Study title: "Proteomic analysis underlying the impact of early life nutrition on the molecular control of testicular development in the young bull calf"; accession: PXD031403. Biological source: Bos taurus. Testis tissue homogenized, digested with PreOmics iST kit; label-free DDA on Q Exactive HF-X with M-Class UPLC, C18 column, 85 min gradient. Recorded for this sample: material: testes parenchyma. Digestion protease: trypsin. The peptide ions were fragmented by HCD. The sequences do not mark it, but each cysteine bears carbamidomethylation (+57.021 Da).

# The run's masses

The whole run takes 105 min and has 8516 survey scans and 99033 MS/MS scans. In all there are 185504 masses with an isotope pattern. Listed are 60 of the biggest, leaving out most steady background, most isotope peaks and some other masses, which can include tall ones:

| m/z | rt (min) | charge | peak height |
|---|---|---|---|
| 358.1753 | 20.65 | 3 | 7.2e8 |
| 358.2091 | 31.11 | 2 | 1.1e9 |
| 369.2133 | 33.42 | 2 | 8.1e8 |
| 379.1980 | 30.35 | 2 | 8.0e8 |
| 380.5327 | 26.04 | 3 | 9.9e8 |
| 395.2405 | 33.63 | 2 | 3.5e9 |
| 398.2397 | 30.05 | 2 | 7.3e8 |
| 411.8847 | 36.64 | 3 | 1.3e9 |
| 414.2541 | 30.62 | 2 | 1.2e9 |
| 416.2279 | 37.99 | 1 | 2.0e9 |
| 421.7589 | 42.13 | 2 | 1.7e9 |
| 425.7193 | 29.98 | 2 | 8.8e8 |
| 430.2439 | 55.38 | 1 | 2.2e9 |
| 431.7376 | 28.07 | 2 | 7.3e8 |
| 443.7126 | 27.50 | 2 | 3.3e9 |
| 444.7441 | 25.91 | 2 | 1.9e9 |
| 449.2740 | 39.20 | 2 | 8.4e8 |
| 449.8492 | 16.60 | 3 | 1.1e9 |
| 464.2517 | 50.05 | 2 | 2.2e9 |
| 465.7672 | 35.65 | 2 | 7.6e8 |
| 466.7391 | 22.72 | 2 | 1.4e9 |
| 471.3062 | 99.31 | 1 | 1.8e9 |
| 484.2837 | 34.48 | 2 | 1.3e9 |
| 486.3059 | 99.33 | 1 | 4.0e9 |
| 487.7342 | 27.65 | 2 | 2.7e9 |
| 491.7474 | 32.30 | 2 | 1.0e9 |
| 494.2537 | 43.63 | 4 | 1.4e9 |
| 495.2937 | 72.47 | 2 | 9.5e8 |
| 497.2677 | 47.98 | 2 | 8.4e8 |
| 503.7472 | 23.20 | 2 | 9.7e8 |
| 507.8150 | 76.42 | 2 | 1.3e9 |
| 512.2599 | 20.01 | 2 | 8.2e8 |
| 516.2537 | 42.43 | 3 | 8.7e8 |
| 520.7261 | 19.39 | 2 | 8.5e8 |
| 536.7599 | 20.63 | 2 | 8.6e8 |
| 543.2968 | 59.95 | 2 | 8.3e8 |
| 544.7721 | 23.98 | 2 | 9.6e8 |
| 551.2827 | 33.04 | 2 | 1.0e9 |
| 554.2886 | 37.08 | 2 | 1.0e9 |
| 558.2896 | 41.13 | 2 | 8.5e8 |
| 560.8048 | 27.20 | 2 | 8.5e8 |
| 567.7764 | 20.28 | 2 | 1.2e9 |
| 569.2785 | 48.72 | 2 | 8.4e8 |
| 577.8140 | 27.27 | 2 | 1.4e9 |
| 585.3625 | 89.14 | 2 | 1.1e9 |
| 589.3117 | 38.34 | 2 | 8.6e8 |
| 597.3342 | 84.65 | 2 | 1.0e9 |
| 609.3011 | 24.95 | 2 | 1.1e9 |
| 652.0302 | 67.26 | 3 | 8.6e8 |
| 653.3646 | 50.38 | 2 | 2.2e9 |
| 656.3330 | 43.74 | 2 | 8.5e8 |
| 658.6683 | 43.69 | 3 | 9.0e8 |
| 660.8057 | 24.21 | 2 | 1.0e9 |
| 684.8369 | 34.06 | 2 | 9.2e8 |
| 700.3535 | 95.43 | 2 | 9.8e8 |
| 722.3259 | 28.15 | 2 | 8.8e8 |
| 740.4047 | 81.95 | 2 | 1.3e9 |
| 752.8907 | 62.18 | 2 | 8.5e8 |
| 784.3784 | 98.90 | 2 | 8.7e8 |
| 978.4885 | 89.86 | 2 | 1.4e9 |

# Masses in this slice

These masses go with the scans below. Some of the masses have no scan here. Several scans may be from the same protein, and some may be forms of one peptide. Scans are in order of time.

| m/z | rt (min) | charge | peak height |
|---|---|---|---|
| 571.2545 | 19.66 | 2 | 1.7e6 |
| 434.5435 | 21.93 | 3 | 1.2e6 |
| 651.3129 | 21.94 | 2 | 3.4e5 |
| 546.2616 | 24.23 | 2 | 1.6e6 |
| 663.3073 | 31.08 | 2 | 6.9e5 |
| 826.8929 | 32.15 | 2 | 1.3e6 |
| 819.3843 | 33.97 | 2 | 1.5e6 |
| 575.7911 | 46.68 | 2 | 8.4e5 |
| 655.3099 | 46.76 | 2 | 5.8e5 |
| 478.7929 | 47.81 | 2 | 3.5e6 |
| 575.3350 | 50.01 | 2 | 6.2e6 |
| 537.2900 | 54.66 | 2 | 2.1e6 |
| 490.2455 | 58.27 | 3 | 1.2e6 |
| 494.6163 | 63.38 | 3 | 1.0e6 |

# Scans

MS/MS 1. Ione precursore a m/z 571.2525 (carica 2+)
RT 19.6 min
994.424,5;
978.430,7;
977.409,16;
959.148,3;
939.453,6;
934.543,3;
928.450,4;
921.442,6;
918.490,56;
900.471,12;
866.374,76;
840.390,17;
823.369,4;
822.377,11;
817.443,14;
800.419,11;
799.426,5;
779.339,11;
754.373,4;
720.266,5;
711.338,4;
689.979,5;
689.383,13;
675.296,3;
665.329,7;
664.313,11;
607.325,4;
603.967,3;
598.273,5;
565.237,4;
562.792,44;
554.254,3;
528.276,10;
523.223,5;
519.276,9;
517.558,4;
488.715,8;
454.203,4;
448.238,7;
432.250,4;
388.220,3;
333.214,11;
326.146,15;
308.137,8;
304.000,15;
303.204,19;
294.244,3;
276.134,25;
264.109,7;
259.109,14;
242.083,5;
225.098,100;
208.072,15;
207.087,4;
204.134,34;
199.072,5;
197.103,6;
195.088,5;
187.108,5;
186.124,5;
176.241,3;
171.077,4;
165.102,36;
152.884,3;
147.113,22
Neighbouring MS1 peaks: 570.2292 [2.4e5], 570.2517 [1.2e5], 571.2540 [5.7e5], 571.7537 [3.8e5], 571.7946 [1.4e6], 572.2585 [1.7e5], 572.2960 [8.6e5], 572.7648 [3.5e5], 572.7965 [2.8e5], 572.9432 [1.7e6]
Matches: {"FQSDSEDSVK": "99%"}
Marked peaks:
147.11: y1
259.11: b2-NH3
276.13: b2
333.21: y3
448.24: y4
488.72: y9-H2O 2+
664.31: y6
779.34: y7
866.37: y8
977.41: y9-NH3
994.42: y9
Probable second peptide in the scan: SHTQGSLEVGK (2+), giving y2 204.13, b2 225.10, y3 303.20, b3 326.15, b4 454.20, y7 689.38, b7 711.34, y8 817.44, y9 918.49, b9 939.45

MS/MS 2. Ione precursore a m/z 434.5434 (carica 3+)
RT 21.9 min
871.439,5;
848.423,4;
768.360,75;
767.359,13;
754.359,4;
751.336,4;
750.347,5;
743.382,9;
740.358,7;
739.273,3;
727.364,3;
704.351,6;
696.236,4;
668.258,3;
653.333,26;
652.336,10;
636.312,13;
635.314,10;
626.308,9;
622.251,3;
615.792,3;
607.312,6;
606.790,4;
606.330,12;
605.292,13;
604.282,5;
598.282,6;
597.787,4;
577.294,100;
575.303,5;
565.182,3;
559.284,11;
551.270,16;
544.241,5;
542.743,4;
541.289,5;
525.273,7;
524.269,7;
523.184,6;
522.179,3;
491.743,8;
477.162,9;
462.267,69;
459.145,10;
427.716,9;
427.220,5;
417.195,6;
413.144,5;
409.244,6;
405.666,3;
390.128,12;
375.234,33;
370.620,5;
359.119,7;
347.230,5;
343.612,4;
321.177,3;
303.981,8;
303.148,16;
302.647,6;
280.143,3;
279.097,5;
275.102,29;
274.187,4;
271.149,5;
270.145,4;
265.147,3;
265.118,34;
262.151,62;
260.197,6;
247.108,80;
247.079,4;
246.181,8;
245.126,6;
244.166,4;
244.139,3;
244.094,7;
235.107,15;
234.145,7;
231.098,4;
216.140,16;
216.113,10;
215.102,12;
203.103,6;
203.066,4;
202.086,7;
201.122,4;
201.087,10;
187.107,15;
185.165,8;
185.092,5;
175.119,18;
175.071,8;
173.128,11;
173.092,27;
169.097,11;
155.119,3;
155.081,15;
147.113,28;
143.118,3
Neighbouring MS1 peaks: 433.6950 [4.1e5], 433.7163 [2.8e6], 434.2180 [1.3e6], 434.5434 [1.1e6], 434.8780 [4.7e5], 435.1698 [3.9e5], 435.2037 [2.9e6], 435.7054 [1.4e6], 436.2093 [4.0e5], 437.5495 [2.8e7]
Matches: {"AETEQHCVSLK": "90%"}
Marked peaks:
147.11: y1
173.09: a2
201.09: b2
260.20: y2
347.23: y3
427.22: y7-H2O 2+
427.72: y7-NH3 2+
491.74: y8-H2O 2+
551.27: y9 2+
606.33: y5
606.79: y10-H2O 2+
615.79: y10 2+
743.38: y6
871.44: y7

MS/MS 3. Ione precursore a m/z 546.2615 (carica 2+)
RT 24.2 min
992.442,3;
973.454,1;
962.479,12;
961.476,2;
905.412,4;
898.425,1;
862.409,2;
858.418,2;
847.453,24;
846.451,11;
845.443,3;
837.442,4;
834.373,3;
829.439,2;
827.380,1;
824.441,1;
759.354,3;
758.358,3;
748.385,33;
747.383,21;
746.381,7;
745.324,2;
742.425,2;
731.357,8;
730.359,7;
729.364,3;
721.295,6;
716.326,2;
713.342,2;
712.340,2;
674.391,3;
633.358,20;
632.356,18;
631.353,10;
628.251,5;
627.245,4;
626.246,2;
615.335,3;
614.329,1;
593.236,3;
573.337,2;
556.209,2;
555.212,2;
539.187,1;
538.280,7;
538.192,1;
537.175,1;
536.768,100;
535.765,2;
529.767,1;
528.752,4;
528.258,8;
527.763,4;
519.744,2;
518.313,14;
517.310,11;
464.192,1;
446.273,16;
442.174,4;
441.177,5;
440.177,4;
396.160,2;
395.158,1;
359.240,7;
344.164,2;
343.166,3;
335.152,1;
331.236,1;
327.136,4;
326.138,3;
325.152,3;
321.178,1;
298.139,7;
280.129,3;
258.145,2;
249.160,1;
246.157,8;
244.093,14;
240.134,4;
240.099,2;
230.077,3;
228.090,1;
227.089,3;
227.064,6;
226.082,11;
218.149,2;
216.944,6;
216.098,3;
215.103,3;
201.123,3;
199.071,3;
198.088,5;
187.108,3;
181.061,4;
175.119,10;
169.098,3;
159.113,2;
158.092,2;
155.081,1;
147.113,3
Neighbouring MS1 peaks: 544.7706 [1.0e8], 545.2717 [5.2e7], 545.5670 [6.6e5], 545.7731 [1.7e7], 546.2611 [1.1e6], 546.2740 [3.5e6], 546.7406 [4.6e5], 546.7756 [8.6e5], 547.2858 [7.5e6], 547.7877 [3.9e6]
Matches: {"VSALQEECR": "90%"}
Marked peaks:
158.09: y1-NH3
159.11: a2
169.10: b2-H2O
175.12: y1
187.11: b2
240.13: b3-H2O
258.15: b3
335.15: y2
464.19: y3
593.24: y4
721.30: y5
834.37: y6
905.41: y7
992.44: y8
Probable second peptide in the scan: QDVDNASLAR (2+), giving b2 244.09, y2 246.16, y3 359.24, y4 446.27, y5 517.31, y6 631.35, y7 746.38, y8 845.44

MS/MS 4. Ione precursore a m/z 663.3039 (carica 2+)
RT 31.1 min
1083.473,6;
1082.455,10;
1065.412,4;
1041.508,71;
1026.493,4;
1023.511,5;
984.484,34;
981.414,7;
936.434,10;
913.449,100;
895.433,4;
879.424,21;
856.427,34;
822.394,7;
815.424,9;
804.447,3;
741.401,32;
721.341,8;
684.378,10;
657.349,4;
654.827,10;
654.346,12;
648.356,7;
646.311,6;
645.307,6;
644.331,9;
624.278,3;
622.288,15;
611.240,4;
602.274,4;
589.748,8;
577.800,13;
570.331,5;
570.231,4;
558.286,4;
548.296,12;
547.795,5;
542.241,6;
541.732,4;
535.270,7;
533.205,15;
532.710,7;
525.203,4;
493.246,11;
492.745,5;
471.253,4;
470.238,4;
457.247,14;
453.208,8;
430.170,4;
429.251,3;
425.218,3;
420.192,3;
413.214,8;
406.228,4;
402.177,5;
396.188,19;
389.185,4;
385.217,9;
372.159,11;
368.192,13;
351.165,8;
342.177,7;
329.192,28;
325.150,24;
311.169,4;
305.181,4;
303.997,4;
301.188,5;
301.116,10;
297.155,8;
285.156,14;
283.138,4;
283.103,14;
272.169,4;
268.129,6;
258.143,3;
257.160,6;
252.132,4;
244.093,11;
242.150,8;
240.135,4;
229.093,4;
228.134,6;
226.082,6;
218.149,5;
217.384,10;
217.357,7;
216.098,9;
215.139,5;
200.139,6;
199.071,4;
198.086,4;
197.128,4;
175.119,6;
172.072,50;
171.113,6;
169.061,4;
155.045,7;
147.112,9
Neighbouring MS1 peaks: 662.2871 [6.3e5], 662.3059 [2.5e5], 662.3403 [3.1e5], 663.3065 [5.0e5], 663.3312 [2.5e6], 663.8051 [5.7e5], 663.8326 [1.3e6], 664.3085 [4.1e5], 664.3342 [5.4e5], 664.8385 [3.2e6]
Matches: {"ELM(+15.99)CQIETSAK": "90%"}
Marked peaks:
147.11: y1
200.14: y2-H2O
215.14: a2
218.15: y2
305.18: y3
372.16: b3-H2O
406.23: y4
535.27: y5
542.24: y9 2+
648.36: y6
936.43: y8
1083.47: y9

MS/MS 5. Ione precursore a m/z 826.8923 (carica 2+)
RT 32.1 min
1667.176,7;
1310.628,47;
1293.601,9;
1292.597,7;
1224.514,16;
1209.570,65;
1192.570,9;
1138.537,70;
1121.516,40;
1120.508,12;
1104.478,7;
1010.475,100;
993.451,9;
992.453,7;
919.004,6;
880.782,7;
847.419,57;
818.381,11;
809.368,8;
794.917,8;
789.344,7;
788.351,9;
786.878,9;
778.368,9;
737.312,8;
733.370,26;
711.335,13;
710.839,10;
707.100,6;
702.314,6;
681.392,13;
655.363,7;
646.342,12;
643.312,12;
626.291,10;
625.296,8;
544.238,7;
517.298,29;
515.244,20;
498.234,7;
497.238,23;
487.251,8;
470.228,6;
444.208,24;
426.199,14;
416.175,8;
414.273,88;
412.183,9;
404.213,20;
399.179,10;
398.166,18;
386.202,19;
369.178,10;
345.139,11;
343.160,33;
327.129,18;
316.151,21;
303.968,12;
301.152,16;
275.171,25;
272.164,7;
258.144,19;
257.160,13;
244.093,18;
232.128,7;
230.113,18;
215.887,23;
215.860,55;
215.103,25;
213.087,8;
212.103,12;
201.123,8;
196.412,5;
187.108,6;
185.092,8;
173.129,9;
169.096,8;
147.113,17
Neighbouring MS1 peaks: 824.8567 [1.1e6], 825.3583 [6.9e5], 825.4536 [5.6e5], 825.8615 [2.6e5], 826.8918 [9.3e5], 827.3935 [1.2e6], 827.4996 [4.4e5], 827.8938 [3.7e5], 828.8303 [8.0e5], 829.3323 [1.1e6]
Matches: {"VDQTAQYNSELEQK": "99%"}
Marked peaks:
147.11: y1
187.11: a2
212.10: internal QT-H2O
215.10: b2
230.11: internal QT
244.09: internal DQ
257.16: y2-H2O
258.14: y2-NH3
275.17: y2
301.15: internal QTA
327.13: internal DQT-H2O
343.16: b3
345.14: internal DQT
386.20: y3-H2O
404.21: y3
416.18: internal DQTA
426.20: b4-H2O
444.21: b4
487.25: a5
497.24: b5-H2O
515.24: b5
517.30: y4
625.30: b6-H2O
643.31: b6
646.34: y5
710.84: y12-H2O 2+
711.34: y12-NH3 2+
733.37: y6
788.35: b7-H2O
789.34: b7-NH3
818.38: parent-NH3 2+
847.42: y7
993.45: y8-NH3
1010.48: y8
1121.52: y9-NH3
1138.54: y9
1209.57: y10
1292.60: y11-H2O
1293.60: y11-NH3
1310.63: y11

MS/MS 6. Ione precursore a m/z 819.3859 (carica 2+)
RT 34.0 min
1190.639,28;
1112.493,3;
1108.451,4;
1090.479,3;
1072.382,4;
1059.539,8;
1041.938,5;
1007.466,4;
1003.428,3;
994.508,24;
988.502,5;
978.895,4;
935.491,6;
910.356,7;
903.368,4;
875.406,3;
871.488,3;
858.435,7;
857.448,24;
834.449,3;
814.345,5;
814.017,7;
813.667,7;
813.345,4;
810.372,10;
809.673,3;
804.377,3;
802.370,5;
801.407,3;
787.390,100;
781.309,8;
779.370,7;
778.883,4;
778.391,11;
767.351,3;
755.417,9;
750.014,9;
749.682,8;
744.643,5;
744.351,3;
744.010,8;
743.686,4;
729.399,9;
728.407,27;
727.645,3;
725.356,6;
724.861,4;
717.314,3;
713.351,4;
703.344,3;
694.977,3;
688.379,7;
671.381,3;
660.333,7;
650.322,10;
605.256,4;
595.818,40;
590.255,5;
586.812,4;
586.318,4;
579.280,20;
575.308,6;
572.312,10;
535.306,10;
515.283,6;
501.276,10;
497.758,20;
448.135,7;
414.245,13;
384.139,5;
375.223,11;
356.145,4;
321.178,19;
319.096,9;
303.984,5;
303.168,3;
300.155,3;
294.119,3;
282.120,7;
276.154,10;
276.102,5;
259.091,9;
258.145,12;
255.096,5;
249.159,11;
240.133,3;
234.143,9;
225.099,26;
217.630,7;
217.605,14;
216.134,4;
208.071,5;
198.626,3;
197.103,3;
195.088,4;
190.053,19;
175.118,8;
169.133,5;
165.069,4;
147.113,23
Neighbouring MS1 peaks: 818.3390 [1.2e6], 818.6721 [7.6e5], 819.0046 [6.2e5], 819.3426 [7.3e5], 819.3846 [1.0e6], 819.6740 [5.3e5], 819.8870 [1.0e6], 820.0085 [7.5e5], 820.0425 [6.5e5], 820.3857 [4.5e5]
Matches: {"(+42.01)-M(+15.99)EEPVHEGVASPAAR": "99%"}
Marked peaks:
175.12: y1
190.05: b1
240.13: internal PAA
255.10: b2-CH4SO
258.15: internal VAS
319.10: b2
356.15: internal EEP
384.14: b3-CH4SO
414.25: y4
448.14: b3
497.76: y10 2+
501.28: y5
572.31: y6
586.81: y12-H2O 2+
595.82: y12 2+
660.33: y13 2+
671.38: y7
717.31: b6-CH4SO
724.86: y14 2+
728.41: y8
781.31: b6
810.37: parent-H2O 2+
857.45: y9
910.36: b7
994.51: y10
1190.64: y12

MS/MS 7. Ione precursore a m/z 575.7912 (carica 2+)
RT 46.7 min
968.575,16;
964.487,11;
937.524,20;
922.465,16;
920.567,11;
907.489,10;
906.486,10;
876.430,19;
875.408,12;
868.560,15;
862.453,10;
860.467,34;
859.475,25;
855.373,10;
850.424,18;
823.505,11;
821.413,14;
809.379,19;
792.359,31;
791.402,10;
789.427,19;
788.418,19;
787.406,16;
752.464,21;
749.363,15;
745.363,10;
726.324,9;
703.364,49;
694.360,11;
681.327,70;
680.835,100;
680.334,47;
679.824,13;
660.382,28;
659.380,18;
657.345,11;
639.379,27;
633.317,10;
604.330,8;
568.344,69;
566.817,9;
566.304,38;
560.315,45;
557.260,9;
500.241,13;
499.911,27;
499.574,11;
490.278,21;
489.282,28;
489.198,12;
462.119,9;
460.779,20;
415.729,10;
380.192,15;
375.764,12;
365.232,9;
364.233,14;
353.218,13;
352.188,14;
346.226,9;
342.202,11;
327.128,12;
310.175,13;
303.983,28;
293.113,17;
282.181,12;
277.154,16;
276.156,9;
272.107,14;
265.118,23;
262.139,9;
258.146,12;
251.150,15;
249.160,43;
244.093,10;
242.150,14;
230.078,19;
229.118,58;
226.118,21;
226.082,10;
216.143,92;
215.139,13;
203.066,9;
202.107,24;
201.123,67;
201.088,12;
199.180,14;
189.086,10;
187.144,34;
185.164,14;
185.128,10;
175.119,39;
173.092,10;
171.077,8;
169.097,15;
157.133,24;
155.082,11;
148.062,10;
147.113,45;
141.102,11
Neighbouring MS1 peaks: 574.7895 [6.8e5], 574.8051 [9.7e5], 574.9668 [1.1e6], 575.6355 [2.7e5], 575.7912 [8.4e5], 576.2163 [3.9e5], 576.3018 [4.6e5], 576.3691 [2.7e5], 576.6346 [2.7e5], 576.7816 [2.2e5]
Matches: {"DLIQGAENYK": "98%"}
Marked peaks:
147.11: y1
201.12: a2
229.12: b2
310.18: y2
342.20: b3
681.33: y6
792.36: y7-NH3
809.38: y7
922.47: y8

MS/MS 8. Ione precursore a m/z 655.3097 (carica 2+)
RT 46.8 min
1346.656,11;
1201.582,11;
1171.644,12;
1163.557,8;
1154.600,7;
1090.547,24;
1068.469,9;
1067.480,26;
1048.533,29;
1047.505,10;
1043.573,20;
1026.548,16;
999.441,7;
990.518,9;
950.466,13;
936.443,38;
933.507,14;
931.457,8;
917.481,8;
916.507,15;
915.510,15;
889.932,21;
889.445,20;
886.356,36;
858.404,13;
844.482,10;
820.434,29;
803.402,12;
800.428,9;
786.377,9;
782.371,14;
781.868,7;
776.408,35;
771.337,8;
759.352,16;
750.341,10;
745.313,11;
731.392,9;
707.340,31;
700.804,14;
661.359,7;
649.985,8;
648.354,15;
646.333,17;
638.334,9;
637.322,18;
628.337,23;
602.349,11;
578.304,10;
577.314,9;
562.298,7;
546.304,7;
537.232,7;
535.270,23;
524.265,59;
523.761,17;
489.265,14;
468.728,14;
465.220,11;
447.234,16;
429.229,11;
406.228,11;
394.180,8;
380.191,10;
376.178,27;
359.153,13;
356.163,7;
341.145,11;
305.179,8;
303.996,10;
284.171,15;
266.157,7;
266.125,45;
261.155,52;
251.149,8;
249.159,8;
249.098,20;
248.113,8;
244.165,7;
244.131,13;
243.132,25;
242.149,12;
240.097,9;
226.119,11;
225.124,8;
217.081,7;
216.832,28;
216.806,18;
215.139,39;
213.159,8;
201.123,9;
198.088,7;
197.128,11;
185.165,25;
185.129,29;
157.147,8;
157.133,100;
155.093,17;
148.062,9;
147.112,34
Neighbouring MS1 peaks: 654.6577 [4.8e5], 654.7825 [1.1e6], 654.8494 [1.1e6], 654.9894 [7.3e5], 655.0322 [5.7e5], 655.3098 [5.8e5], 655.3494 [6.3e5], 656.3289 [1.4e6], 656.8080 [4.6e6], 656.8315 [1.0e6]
Against scan 4, this peptide measures about 15.99 Da lighter. The peaks in common include scan 4's y1, y3, y4, y5, y6 and y8. Moved by the same mass: that scan's y9 to 1067.48.
Matches: {"ELMCQIETSAK": "99%"}
Marked peaks:
147.11: y1
201.12: y2-NH3
215.14: a2
225.12: b2-H2O
243.13: b2
305.18: y3
356.16: b3-H2O
406.23: y4
468.73: y8 2+
535.27: y5
648.35: y6
776.41: y7
936.44: y8
1067.48: y9
Probable second peptide in the scan: HQQALEILDNK (2+), giving y2 261.16, b2 266.13, b3 394.18, b4 465.22, y4 489.27, b5 578.30, y5 602.35, b6 707.34, y6 731.39, b7 820.43, y8 915.51, b8 933.51, y9 1043.57, b9 1048.53

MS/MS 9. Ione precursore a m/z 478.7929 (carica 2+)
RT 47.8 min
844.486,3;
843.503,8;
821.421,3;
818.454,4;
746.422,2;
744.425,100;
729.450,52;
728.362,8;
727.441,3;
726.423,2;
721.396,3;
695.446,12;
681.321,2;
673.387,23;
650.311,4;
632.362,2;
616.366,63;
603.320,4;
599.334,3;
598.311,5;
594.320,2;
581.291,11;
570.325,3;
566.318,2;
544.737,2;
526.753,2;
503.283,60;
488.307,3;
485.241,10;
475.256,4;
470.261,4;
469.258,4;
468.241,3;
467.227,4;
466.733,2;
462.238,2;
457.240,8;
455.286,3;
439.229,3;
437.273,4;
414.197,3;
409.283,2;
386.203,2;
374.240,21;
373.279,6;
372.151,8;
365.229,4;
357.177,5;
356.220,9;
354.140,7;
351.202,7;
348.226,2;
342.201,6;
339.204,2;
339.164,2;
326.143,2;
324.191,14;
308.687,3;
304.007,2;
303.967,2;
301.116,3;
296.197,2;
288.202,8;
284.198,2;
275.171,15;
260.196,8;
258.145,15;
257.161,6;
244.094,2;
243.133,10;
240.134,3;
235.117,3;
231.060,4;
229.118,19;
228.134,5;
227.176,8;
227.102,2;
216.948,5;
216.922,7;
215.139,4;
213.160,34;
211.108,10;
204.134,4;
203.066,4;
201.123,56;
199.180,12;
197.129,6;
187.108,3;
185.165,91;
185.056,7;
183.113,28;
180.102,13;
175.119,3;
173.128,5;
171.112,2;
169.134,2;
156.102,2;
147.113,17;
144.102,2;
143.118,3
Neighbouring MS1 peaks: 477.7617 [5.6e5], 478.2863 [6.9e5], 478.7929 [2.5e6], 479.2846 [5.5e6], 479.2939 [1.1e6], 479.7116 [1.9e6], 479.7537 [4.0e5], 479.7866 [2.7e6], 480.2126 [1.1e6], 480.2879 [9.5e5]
Matches: {"LVAGGADIIK": "99%"}
Marked peaks:
147.11: y1
185.17: a2
213.16: b2
228.13: internal VAG
244.09: internal GAD
260.20: y2
284.20: b3
301.12: internal GGAD
308.69: y6 2+
342.20: internal DII
357.18: internal GADI
373.28: y3
488.31: y4
599.33: y6-NH3
616.37: y6
673.39: y7
744.43: y8

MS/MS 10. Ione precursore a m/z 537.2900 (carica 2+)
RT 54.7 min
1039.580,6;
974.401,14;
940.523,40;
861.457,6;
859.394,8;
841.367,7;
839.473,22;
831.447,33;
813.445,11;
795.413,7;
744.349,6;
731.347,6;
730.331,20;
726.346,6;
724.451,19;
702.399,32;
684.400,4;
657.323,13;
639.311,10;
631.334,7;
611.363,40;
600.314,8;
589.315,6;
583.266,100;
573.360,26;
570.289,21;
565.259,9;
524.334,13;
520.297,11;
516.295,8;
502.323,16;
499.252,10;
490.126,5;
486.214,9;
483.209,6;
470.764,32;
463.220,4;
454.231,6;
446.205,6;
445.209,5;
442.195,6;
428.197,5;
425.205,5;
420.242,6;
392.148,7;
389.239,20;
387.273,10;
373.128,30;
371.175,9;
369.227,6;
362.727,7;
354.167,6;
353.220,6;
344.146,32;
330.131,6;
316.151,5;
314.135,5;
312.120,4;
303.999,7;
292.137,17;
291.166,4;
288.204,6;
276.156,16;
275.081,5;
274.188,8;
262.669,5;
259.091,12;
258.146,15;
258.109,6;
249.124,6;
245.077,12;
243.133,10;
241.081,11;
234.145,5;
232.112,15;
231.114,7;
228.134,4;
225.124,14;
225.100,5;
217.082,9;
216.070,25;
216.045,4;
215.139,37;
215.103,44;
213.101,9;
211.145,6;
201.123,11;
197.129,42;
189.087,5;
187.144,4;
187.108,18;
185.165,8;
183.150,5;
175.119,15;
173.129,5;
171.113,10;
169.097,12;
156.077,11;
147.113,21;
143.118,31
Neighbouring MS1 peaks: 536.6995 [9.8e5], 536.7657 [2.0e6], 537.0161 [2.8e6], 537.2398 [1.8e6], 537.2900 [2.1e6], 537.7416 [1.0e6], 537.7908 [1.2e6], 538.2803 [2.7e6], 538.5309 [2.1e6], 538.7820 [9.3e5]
Matches: {"ELEEALLEK": "99%"}
Marked peaks:
147.11: y1
215.14: a2
225.12: b2-H2O
243.13: b2
258.15: y2-H2O
276.16: y2
312.12: internal EEA-H2O
330.13: internal EEA
354.17: b3-H2O
389.24: y3
483.21: b4-H2O
502.32: y4
573.36: y5
702.40: y6
831.45: y7

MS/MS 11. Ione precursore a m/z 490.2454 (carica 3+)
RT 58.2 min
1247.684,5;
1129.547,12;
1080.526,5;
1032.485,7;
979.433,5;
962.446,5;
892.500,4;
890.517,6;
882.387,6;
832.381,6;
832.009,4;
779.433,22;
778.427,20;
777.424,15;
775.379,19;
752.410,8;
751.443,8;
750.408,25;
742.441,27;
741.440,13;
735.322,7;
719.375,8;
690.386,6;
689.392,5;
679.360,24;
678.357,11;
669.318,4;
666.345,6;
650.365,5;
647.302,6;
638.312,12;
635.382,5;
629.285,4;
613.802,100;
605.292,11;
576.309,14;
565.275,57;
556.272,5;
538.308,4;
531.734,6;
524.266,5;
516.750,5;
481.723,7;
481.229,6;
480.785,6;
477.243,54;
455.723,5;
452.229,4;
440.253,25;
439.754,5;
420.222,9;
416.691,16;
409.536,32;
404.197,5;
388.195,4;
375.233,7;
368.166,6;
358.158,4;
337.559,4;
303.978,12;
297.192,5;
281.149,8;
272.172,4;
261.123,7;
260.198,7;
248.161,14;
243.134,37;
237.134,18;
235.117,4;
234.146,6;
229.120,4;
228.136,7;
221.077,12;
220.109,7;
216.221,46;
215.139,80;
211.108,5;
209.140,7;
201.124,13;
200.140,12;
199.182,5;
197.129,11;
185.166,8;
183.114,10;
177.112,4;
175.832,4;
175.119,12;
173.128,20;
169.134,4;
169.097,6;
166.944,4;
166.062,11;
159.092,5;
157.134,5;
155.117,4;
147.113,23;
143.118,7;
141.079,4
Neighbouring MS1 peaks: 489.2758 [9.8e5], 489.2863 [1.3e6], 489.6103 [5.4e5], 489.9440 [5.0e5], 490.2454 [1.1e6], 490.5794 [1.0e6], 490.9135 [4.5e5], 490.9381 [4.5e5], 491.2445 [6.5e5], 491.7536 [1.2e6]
Matches: {"LEPPAWHNEFTK": "99%"}
Marked peaks:
147.11: y1
159.09: Imm-W
215.14: a2
243.13: b2
248.16: y2
388.20: y6 2+
409.54: y10 3+
452.23: internal PPAW
481.23: y7 2+
516.75: y8 2+
524.27: y4
556.27: y9-H2O 2+
565.28: y9 2+
605.29: y10-NH3 2+
613.80: y10 2+
638.31: y5
669.32: y11-H2O 2+
735.32: internal PAWHNE
775.38: y6
1032.49: y8
1129.55: y9

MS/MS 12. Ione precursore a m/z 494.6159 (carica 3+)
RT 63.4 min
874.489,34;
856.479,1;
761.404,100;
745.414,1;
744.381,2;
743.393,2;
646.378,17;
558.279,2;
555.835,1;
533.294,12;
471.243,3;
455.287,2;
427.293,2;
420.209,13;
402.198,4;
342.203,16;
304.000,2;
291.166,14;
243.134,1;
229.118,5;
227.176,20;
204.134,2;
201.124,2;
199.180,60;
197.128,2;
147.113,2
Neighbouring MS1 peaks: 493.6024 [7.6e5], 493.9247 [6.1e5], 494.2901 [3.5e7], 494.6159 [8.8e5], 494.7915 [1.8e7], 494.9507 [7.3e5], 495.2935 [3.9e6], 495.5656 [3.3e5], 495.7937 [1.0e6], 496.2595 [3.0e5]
Matches: {"ELENLRPLLEQK": "90%"}
Marked peaks:
147.11: y1
243.13: b2
555.84: y9 2+
Probable second peptide in the scan: ILDLIESGK (2+), giving y2 204.13, b2 227.18, y3 291.17, b3 342.20, y4 420.21, b4 455.29, y5 533.29, y6 646.38, y7 761.40, y8 874.49

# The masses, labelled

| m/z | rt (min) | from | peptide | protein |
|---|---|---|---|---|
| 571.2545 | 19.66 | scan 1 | FQSDSEDSVK | GCC2 |
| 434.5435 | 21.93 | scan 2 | AETEQHCVSLK | GCC2 |
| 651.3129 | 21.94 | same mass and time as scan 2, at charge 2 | AETEQHCVSLK | GCC2 |
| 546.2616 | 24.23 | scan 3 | VSALQEECR | GCC2 |
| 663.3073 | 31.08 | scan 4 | ELM(+15.99)CQIETSAK | GCC2 |
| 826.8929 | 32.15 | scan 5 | VDQTAQYNSELEQK | GCC2 |
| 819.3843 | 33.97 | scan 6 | (+42.01)-M(+15.99)EEPVHEGVASPAAR | GCC2 |
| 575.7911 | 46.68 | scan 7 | DLIQGAENYK | GCC2 |
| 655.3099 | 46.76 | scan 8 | ELMCQIETSAK | GCC2 |
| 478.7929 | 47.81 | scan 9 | LVAGGADIIK | GCC2 |
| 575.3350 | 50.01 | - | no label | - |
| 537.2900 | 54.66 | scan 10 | ELEEALLEK | GCC2 |
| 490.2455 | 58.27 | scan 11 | LEPPAWHNEFTK | GCC2 |
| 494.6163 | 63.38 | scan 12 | ELENLRPLLEQK | GCC2 |

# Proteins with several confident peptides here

- Scans 1, 2, 3, 4, 5, 6, 7, 8, 9, 10, 11 and 12: 11 peptides of GRIP and coiled-coil domain containing 2 (GCC2, E1BB16). These scans cover residues 1-15, 62-71, 85-95, 171-180, 253-263, 628-641, 844-852, 904-915, 1011-1020, 1299-1307 and 1547-1558 of its 1684 residues.